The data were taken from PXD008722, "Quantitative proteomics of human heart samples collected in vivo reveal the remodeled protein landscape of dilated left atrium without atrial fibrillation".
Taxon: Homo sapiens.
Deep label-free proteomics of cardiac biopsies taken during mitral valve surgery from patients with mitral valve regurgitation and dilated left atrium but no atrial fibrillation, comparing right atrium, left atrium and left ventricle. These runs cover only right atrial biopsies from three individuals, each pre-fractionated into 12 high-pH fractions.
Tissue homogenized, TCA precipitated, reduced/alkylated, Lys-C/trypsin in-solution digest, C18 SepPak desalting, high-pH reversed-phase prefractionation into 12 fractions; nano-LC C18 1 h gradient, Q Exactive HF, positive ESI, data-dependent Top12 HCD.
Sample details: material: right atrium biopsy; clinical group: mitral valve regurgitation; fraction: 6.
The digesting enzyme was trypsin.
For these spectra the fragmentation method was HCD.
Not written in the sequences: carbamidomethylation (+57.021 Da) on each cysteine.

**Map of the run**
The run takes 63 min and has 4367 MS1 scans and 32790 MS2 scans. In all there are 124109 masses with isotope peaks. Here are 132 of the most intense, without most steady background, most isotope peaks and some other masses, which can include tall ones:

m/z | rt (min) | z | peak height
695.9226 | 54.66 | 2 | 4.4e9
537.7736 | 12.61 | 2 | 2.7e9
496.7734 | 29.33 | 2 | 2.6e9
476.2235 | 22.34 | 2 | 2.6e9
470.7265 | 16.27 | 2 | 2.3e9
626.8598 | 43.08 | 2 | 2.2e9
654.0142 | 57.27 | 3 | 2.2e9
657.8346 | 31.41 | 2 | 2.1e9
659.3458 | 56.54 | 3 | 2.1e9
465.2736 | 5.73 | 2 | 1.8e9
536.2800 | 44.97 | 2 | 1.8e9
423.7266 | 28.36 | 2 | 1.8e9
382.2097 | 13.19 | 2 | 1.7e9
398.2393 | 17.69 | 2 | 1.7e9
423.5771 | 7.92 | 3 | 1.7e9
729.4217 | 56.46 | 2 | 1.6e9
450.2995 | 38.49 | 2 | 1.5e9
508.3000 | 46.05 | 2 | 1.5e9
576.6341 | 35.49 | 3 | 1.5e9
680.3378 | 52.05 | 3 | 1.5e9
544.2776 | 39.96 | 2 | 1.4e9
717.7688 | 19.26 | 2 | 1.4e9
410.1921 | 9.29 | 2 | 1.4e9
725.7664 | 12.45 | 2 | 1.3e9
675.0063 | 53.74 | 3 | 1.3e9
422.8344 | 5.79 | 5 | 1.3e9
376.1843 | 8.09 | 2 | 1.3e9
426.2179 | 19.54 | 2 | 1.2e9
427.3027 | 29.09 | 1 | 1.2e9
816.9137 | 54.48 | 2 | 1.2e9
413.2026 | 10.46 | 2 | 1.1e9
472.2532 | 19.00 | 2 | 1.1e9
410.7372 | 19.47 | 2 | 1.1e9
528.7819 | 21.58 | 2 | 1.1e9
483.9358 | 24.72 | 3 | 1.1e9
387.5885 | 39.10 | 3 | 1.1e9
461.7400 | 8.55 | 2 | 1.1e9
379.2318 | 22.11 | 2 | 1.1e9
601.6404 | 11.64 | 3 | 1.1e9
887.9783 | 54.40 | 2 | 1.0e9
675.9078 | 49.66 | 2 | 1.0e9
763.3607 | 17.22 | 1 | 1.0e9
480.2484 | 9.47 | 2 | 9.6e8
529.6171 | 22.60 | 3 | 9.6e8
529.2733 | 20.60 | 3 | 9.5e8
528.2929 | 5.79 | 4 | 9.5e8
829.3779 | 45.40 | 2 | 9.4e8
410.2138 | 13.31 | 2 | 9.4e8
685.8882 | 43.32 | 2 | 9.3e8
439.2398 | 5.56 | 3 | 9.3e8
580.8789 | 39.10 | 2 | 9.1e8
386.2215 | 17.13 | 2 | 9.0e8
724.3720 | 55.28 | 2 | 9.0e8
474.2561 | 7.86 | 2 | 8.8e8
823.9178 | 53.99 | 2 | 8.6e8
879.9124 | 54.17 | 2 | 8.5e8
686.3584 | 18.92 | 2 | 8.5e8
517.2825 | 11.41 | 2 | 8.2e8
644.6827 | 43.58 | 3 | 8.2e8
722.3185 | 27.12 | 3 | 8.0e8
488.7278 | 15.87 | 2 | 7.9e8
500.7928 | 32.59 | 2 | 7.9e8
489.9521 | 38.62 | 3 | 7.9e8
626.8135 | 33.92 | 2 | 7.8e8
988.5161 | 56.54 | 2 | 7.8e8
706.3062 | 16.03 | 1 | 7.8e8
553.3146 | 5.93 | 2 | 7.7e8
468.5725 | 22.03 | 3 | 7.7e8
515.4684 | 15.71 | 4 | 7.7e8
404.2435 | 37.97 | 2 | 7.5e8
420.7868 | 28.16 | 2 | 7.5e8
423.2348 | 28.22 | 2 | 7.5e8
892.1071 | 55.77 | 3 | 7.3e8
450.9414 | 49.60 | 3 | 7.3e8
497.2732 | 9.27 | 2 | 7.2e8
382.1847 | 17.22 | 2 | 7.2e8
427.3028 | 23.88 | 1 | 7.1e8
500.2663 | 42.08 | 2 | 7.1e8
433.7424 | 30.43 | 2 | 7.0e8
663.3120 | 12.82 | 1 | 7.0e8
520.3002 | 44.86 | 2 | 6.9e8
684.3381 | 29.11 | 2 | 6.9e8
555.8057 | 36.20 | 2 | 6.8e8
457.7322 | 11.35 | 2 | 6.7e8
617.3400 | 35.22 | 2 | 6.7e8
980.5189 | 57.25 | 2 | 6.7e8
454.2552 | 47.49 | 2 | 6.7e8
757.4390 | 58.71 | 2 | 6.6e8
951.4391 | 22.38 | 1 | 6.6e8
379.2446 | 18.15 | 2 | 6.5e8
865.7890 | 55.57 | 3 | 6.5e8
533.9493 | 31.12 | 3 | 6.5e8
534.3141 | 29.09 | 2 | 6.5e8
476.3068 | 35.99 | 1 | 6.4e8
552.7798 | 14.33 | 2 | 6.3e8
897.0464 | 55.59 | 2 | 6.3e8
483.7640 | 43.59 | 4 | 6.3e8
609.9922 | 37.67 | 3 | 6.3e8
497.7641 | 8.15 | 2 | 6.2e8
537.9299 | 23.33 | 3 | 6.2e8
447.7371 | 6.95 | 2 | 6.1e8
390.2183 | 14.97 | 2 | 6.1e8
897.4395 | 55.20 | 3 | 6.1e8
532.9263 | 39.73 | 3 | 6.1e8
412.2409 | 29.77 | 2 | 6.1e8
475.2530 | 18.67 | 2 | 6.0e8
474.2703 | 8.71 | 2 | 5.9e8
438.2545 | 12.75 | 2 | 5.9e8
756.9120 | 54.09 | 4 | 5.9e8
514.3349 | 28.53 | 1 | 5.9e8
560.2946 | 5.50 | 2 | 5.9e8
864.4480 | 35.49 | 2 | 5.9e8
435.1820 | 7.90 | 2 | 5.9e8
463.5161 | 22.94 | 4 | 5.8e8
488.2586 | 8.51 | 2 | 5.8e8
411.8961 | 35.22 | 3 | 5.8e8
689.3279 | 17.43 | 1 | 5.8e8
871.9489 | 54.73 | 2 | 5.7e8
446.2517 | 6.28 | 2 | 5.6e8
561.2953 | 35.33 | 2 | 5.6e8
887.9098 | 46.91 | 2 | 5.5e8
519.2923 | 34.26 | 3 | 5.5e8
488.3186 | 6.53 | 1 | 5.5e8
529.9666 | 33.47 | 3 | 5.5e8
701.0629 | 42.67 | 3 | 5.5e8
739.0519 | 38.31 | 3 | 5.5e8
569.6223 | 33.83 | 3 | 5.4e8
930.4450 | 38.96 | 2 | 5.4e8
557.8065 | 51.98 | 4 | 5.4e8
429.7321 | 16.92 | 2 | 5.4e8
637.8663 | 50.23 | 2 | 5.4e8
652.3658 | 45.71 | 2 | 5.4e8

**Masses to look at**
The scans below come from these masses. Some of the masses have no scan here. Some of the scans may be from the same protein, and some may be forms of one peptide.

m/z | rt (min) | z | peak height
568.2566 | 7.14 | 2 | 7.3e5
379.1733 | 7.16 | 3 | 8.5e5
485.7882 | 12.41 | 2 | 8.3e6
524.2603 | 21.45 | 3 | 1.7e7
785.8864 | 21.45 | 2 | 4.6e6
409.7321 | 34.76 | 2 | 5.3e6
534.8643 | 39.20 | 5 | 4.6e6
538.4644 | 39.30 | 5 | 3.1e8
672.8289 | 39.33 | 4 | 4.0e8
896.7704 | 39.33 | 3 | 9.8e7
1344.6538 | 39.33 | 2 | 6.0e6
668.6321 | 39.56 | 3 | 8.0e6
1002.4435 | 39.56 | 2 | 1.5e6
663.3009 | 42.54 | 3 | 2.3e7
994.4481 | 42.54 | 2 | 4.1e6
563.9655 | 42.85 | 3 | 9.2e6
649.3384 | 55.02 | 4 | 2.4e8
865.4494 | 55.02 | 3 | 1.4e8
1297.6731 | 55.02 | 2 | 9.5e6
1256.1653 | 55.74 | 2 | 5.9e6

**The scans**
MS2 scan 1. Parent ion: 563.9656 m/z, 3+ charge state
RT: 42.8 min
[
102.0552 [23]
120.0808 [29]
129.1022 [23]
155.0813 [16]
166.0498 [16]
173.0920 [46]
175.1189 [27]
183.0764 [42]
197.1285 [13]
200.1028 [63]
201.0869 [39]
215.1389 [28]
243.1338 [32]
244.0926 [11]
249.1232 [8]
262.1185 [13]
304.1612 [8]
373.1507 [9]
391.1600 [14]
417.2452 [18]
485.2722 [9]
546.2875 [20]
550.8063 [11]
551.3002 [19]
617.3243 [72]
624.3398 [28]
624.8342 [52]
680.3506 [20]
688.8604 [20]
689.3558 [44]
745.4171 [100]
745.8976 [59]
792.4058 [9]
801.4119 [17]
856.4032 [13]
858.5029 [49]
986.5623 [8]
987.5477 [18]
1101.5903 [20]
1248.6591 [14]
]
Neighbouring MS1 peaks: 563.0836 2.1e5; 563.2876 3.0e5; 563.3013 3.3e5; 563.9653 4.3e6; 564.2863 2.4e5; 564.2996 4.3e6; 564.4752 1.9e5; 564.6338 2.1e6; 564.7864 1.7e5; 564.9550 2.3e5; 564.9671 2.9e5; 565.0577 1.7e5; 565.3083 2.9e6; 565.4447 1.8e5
Call: AQLEFN(deam)QIKAEIER
Match confidence: 60%
Could also be: AQLEFNQ(deam)IKAEIER (35%)
Too few site-determining ions to place the modification firmly.
Matched peaks under the best match:
ion	m/z
imm. E	102.0552
imm. F	120.0808
int AE-28	173.0920
y1	175.1189
b2-17	183.0764
b2	200.1028
int AE	201.0869
int LE-28	215.1389
int LE	243.1338
int N(deam)Q	244.0926
y2	304.1612
int FN(deam)Q	391.1600
y3	417.2452
y8-17^2+	485.2722
y4	546.2875
y9^2+	551.3002
y5	617.3243
y10^2+	624.8342
y11-18^2+	680.3506
y11^2+	689.3558
y6	745.4171
y12^2+	745.8976
y13-17^2+	801.4119
y7	858.5029
y8	986.5623
y9	1101.5903
y10	1248.6591

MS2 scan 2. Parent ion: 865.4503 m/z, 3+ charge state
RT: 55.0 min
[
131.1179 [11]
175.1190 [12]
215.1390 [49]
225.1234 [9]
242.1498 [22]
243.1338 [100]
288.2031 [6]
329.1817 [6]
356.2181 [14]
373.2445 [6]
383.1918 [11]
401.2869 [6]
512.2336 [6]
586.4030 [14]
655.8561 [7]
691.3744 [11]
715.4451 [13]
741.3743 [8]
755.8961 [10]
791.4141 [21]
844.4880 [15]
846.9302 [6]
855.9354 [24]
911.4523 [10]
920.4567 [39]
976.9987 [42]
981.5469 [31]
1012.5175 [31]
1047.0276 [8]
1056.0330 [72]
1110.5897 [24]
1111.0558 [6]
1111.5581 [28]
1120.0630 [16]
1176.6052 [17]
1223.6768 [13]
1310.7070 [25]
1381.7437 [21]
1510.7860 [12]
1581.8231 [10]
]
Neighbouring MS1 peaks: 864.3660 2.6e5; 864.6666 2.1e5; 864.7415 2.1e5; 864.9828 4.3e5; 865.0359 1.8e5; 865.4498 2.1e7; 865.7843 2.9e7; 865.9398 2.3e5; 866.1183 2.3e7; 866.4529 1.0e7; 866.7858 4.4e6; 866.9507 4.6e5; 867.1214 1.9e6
Call: LELQSALEEAEASLEHEEGKILR
Match confidence: 99%
Matched peaks:
ion	m/z
y1	175.1190
a2	215.1390
b2-18	225.1234
int LQ	242.1498
b2	243.1338
y2	288.2031
int LQS	329.1817
b3	356.2181
y3	401.2869
y5	586.4030
y11^2+	655.8561
y12^2+	691.3744
y6	715.4451
y13^2+	755.8961
y14^2+	791.4141
y7	844.4880
y15-18^2+	846.9302
y15^2+	855.9354
y16-18^2+	911.4523
y16^2+	920.4567
y17^2+	976.9987
y8	981.5469
y18^2+	1012.5175
y19-18^2+	1047.0276
y19^2+	1056.0330
y9	1110.5897
y20-18^2+	1111.0558
y20-17^2+	1111.5581
y20^2+	1120.0630
y21^2+	1176.6052
y10	1223.6768
y11	1310.7070
y12	1381.7437
y13	1510.7860
y14	1581.8231

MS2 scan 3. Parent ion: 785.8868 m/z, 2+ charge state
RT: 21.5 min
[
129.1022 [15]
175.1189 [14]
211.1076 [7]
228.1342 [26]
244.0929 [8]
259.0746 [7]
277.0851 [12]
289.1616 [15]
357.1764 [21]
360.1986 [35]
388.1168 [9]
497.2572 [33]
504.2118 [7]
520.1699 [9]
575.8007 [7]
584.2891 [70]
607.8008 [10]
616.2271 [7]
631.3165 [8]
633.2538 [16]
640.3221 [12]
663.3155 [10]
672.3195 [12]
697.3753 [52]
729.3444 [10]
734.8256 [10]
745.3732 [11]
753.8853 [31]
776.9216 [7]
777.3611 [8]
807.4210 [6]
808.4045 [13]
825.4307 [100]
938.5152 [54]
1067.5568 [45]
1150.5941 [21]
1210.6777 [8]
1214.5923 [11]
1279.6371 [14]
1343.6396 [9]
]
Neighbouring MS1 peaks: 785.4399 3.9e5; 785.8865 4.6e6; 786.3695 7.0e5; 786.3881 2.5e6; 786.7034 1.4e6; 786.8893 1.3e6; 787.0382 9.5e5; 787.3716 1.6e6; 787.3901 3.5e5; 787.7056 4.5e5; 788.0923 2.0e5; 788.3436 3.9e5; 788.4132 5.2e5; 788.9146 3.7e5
Call: LNEM(ox)EIQLSHANR
Match confidence: 99%
Matched peaks:
ion	m/z
y1	175.1189
b2-17	211.1076
b2	228.1342
int NE	244.0929
int EM(ox)-18	259.0746
int EM(ox)	277.0851
y2	289.1616
b3	357.1764
y3	360.1986
y4	497.2572
b4	504.2118
int NEM(ox)E	520.1699
y10-64^2+	575.8007
y5	584.2891
y10^2+	607.8008
b5-17	616.2271
b5	633.2538
y11-64^2+	640.3221
y11-18^2+	663.3155
y11^2+	672.3195
y6	697.3753
y12^2+	729.3444
parent-64^2+	753.8853
y7-18	807.4210
y7-17	808.4045
y7	825.4307
y8	938.5152
y9	1067.5568
y10-64	1150.5941
y10	1214.5923
y11-64	1279.6371
y11	1343.6396

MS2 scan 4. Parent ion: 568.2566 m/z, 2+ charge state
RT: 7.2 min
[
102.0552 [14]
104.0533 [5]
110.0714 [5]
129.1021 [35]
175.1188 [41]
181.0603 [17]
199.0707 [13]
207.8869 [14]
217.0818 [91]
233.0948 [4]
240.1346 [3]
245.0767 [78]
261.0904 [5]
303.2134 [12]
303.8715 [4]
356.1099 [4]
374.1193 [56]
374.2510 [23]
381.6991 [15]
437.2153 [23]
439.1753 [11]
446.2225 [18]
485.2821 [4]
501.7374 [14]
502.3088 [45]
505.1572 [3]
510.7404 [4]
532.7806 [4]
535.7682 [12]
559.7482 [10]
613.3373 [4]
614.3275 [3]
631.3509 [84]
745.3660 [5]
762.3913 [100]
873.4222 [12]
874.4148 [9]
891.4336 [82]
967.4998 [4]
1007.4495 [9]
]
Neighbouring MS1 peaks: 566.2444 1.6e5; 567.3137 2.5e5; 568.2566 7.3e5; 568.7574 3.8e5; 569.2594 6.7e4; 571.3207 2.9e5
Call: DEEMEQAKR
Match confidence: 99%
Matched peaks:
ion	m/z
imm. E	102.0552
imm. M	104.0533
y1	175.1188
a2	217.0818
int EM-28	233.0948
b2	245.0767
int EM	261.0904
y2	303.2134
b3-18	356.1099
b3	374.1193
y3	374.2510
y6^2+	381.6991
y7-18^2+	437.2153
y7^2+	446.2225
y4-17	485.2821
y8-18^2+	501.7374
y4	502.3088
b4	505.1572
y8^2+	510.7404
y5-18	613.3373
y5-17	614.3275
y5	631.3509
y6-17	745.3660
y6	762.3913
y7-18	873.4222
y7-17	874.4148
y7	891.4336

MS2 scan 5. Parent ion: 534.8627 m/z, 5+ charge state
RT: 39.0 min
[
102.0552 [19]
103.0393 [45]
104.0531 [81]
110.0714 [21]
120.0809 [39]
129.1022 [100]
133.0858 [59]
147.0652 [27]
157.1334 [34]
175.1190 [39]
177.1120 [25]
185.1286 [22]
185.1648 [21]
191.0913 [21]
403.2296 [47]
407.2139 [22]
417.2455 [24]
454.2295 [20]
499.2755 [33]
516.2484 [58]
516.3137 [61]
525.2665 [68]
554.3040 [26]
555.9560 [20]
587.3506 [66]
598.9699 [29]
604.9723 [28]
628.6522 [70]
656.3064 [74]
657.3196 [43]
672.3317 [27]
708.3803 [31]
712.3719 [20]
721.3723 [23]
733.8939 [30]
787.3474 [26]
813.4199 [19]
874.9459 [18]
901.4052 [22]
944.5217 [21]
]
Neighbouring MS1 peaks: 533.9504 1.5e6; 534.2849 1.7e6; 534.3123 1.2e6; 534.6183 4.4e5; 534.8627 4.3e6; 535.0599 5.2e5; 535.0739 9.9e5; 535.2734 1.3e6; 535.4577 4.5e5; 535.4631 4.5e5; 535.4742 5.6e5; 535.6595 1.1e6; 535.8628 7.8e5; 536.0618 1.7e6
Call: AITD(-h2o)AAMMAEELKKEQDTSAHLER
Match confidence: 60%
Could also be: AIT(-h2o)DAAMMAEELKKEQDTSAHLER (30%)
Too few site-determining ions to place the modification firmly.
Matched peaks under the best match:
ion	m/z
imm. E	102.0552
imm. M	104.0531
imm. H	110.0714
a2	157.1334
y1	175.1190
b2	185.1286
y7^2+	407.2139
y3	417.2455
b5	454.2295
b6	525.2665
y4	554.3040
y15^3+	604.9723
y16^3+	628.6522
b7	656.3064
y11^2+	657.3196
y17^3+	672.3317
y6	712.3719
y12^2+	721.3723
b8	787.3474
y7	813.4199

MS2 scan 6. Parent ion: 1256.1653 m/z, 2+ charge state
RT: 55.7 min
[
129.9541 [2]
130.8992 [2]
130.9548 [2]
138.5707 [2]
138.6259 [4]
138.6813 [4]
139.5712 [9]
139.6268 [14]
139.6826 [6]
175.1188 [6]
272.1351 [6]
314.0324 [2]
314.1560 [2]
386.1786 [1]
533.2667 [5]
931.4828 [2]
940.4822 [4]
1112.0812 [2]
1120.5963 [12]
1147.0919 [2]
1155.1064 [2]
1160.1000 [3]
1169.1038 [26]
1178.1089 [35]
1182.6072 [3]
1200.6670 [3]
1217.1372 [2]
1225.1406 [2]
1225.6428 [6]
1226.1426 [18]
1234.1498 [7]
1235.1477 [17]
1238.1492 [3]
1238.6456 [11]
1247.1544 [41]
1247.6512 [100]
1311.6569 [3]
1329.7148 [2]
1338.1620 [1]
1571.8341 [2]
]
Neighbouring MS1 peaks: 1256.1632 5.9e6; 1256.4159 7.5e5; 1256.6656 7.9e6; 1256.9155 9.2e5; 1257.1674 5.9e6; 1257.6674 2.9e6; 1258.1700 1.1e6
Call: RN(deam)NLLQAELEELRAVVEQTER
Match confidence: 90%
Matched peaks:
ion	m/z
y1	175.1188
b2	272.1351
b3	386.1786
y4	533.2667
y8	931.4828
b8	940.4822
y19-17^2+	1112.0812
y19^2+	1120.5963
b20-18^2+	1160.1000
b20^2+	1169.1038
y20^2+	1178.1089
b10	1182.6072
y10	1200.6670
parent-18^2+	1247.1544
parent-17^2+	1247.6512
b11	1311.6569
y11	1329.7148
y13	1571.8341

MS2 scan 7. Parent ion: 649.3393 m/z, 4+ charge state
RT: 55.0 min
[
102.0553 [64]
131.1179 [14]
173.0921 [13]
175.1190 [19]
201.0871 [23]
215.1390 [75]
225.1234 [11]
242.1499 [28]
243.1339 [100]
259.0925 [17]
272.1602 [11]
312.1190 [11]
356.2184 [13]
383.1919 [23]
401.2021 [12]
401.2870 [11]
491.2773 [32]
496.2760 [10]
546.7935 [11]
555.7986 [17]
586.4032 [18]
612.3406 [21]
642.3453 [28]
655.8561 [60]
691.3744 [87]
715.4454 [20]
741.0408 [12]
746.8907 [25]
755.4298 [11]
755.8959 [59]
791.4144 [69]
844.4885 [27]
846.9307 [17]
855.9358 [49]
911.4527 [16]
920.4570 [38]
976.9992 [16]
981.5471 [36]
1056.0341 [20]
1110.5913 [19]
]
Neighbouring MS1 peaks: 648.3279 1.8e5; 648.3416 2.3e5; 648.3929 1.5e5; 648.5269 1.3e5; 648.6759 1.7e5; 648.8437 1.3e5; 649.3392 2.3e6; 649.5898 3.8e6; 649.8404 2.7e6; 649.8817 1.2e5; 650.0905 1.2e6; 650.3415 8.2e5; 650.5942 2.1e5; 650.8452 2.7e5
The same neutral mass as scan 2, at another charge and at about the same time. The peaks in common include that scan's y11^2+, y12^2+, y13^2+, y14^2+, y15^2+, y16^2+, y17^2+ and y19^2+.
Call: LELQSALEEAEASLEHEEGKILR
Match confidence: 99%
Matched peaks:
ion	m/z
imm. E	102.0553
int EA-28	173.0921
y1	175.1190
int EA	201.0871
a2	215.1390
b2-18	225.1234
int LQ	242.1499
b2	243.1339
int EE	259.0925
int SAL	272.1602
b3	356.2184
int SALE	401.2021
y3	401.2870
y8^2+	491.2773
y9-18^2+	546.7935
y9^2+	555.7986
y5	586.4032
y10^2+	612.3406
b6	642.3453
y11^2+	655.8561
y12^2+	691.3744
y6	715.4454
y13-18^2+	746.8907
b7	755.4298
y13^2+	755.8959
y14^2+	791.4144
y7	844.4885
y15-18^2+	846.9307
y15^2+	855.9358
y16-18^2+	911.4527
y16^2+	920.4570
y17^2+	976.9992
y8	981.5471
y19^2+	1056.0341
y9	1110.5913

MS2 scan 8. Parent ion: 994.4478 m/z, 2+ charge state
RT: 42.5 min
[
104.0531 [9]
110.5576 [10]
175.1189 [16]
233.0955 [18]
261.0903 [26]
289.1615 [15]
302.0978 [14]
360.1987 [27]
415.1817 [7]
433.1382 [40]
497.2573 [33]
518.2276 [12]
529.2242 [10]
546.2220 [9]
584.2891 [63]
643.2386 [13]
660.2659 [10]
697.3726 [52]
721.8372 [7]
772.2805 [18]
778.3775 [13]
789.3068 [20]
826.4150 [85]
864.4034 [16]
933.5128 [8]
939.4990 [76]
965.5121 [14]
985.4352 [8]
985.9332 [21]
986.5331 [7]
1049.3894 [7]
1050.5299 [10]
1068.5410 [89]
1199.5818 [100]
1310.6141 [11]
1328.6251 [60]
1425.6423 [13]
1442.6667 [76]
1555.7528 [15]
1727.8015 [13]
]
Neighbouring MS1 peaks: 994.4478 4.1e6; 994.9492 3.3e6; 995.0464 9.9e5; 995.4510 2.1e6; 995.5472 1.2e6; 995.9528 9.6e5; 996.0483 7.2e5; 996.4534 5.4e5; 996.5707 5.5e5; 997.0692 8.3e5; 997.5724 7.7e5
Compared with scan 3, this peptide measures about 417.12 Da heavier. Shared peaks include scan 3's y1, y2, y3, y4, y5 and y6.
Call: MEGDLNEMEIQ(deam)LSHANR
Match confidence: 99%
Matched peaks:
ion	m/z
imm. M	104.0531
y1	175.1189
a2	233.0955
b2	261.0903
y2	289.1615
int EGD	302.0978
y3	360.1987
int EGDL	415.1817
b4	433.1382
y4	497.2573
a5	518.2276
b5	546.2220
y5	584.2891
b6-17	643.2386
b6	660.2659
y6	697.3726
y12^2+	721.8372
b7-17	772.2805
y13^2+	778.3775
b7	789.3068
y7	826.4150
y15^2+	864.4034
y8	939.4990
parent-18^2+	985.4352
parent-17^2+	985.9332
b9	1049.3894
y9-18	1050.5299
y9	1068.5410
y10	1199.5818
y11-18	1310.6141
y11	1328.6251
y12-17	1425.6423
y12	1442.6667
y13	1555.7528
y15	1727.8015

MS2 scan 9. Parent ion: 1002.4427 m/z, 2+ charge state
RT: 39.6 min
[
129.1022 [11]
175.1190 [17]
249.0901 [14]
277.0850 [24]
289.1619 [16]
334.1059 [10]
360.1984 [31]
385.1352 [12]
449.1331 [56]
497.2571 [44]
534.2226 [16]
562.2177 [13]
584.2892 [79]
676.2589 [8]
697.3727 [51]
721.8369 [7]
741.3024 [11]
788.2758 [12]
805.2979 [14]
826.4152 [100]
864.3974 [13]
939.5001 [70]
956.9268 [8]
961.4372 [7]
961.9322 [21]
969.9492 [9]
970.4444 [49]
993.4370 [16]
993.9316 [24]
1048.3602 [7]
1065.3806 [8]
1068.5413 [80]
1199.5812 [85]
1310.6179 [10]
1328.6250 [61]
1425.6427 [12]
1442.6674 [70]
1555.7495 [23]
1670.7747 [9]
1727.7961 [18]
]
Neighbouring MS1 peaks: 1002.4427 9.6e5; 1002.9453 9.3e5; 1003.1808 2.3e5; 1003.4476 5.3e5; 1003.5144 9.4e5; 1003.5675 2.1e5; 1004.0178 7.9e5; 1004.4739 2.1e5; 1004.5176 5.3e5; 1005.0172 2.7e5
Against scan 8, this peptide measures about 15.99 Da heavier. Recurring here: that scan's y9, y10, y11, y12, y12^2+, y13, y15 and y15^2+. Shifted by that mass: scan 8's b2 to 277.0850, b4 to 449.1331, b5 to 562.2177, b6 to 676.2589, b7 to 805.2979.
Call: M(ox)EGDLNEMEIQ(deam)LSHANR
Match confidence: 99%
Matched peaks:
ion	m/z
y1	175.1190
a2	249.0901
b2	277.0850
y2	289.1619
b3	334.1059
y3	360.1984
b4-64	385.1352
b4	449.1331
y4	497.2571
a5	534.2226
b5	562.2177
y5	584.2892
b6	676.2589
y6	697.3727
y12^2+	721.8369
b7-64	741.3024
b7-17	788.2758
b7	805.2979
y7	826.4152
y15^2+	864.3974
y8	939.5001
parent-64^2+	970.4444
parent-18^2+	993.4370
parent-17^2+	993.9316
b9-17	1048.3602
b9	1065.3806
y9	1068.5413
y10	1199.5812
y11-18	1310.6179
y11	1328.6250
y12-17	1425.6427
y12	1442.6674
y13	1555.7495
y14	1670.7747
y15	1727.7961

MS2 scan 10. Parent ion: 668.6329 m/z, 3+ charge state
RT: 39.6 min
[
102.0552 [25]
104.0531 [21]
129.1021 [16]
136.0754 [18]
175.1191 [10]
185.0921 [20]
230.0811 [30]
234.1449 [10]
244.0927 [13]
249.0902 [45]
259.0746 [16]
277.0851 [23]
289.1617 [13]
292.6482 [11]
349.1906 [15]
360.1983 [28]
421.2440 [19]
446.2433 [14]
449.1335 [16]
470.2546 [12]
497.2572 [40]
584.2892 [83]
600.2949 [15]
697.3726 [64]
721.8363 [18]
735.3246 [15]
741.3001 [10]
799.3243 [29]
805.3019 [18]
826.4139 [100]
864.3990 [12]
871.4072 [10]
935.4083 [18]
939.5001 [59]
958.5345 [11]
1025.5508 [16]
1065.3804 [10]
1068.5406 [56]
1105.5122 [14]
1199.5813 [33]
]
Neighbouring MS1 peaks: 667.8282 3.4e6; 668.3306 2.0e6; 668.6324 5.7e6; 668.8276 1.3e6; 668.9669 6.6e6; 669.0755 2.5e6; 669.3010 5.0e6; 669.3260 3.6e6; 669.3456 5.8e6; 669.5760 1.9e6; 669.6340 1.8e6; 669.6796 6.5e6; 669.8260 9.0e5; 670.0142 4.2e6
Same neutral mass as scan 9, at another charge and at about the same time. Shared peaks include scan 9's y5, y6, y7, y8, y9, y10, y12^2+ and y15^2+.
Call: M(ox)EGDLNEMEIQ(deam)LSHANR
Match confidence: 99%
Matched peaks:
ion	m/z
imm. E	102.0552
imm. M	104.0531
y1	175.1191
int NE	244.0927
a2	249.0902
b2-18	259.0746
b2	277.0851
y2	289.1617
y5^2+	292.6482
y6^2+	349.1906
y3	360.1983
b4	449.1335
y8^2+	470.2546
y4	497.2572
y5	584.2892
y10^2+	600.2949
y6	697.3726
y12^2+	721.8363
b7-64	741.3001
b7	805.3019
y7	826.4139
y15^2+	864.3990
y8	939.5001
b9	1065.3804
y9	1068.5406
y10	1199.5813

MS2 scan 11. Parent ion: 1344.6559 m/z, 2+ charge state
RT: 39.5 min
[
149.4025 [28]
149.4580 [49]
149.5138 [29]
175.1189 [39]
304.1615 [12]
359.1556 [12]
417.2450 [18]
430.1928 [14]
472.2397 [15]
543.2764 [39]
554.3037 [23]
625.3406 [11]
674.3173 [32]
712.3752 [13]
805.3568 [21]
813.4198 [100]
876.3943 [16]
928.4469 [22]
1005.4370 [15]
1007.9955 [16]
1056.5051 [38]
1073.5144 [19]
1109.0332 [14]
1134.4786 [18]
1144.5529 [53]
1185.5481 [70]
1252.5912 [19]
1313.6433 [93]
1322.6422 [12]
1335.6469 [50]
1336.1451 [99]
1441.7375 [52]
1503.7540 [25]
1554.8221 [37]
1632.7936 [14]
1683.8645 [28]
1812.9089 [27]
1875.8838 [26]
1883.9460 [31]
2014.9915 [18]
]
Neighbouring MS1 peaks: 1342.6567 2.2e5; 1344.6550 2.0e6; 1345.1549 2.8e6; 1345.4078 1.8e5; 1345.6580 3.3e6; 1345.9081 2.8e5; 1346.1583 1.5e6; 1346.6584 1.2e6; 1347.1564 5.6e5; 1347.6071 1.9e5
Call: AITDAAMMAEELKKEQDTSAHLER
Match confidence: 99%
Matched peaks:
ion	m/z
y1	175.1189
y2	304.1615
int TDAA	359.1556
y3	417.2450
b5	472.2397
b6	543.2764
y4	554.3037
y5	625.3406
b7	674.3173
y6	712.3752
b8	805.3568
y7	813.4198
b9	876.3943
y8	928.4469
b10	1005.4370
y17^2+	1007.9955
y9	1056.5051
y18^2+	1073.5144
y19^2+	1109.0332
b11	1134.4786
y20^2+	1144.5529
y10	1185.5481
y22^2+	1252.5912
y11	1313.6433
parent-18^2+	1335.6469
parent-17^2+	1336.1451
y12	1441.7375
b14	1503.7540
y13	1554.8221
b15	1632.7936
y14	1683.8645
y15	1812.9089
b17	1875.8838
y16	1883.9460
y17	2014.9915

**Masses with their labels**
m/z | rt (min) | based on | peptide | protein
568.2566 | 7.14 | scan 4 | DEEMEQAKR | MYH6 (or a close relative)
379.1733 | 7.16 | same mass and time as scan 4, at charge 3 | DEEMEQAKR | MYH6 (or a close relative)
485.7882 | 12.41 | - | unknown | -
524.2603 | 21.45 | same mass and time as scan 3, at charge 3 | LNEM(ox)EIQLSHANR | MYH6 (or a close relative)
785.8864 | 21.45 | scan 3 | LNEM(ox)EIQLSHANR | MYH6 (or a close relative)
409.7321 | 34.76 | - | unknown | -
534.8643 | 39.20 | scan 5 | AITD(-h2o)AAMMAEELKKEQDTSAHLER (site uncertain) | MYH6 (or a close relative)
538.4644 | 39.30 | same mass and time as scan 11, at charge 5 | AITDAAMMAEELKKEQDTSAHLER | MYH6 (or a close relative)
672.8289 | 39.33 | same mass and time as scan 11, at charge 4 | AITDAAMMAEELKKEQDTSAHLER | MYH6 (or a close relative)
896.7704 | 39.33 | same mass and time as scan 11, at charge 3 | AITDAAMMAEELKKEQDTSAHLER | MYH6 (or a close relative)
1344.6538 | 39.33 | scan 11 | AITDAAMMAEELKKEQDTSAHLER | MYH6 (or a close relative)
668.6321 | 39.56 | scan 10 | M(ox)EGDLNEMEIQ(deam)LSHANR | MYH6 (or a close relative)
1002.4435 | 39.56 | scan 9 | M(ox)EGDLNEMEIQ(deam)LSHANR | MYH6 (or a close relative)
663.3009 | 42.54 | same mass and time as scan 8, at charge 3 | MEGDLNEMEIQ(deam)LSHANR | MYH6 (or a close relative)
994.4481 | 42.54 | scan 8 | MEGDLNEMEIQ(deam)LSHANR | MYH6 (or a close relative)
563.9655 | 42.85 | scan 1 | AQLEFN(deam)QIKAEIER (site uncertain) | MYH6 (or a close relative)
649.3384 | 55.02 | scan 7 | LELQSALEEAEASLEHEEGKILR | MYH6
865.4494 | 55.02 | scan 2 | LELQSALEEAEASLEHEEGKILR | MYH6
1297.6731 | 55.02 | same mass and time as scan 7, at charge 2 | LELQSALEEAEASLEHEEGKILR | MYH6
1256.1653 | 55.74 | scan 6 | RN(deam)NLLQAELEELRAVVEQTER | MYH6 (or a close relative)

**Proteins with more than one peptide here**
- Scans 1, 2, 3, 4, 5, 6, 7, 8, 9, 10 and 11: 7 peptides of Myosin-6 (MYH6, P13533). These scans cover residues 1540-1576, 1582-1590, 1620-1636, 1679-1699 and 1760-1783 of its 1939 residues. 6 of the peptides could also come from a close relative.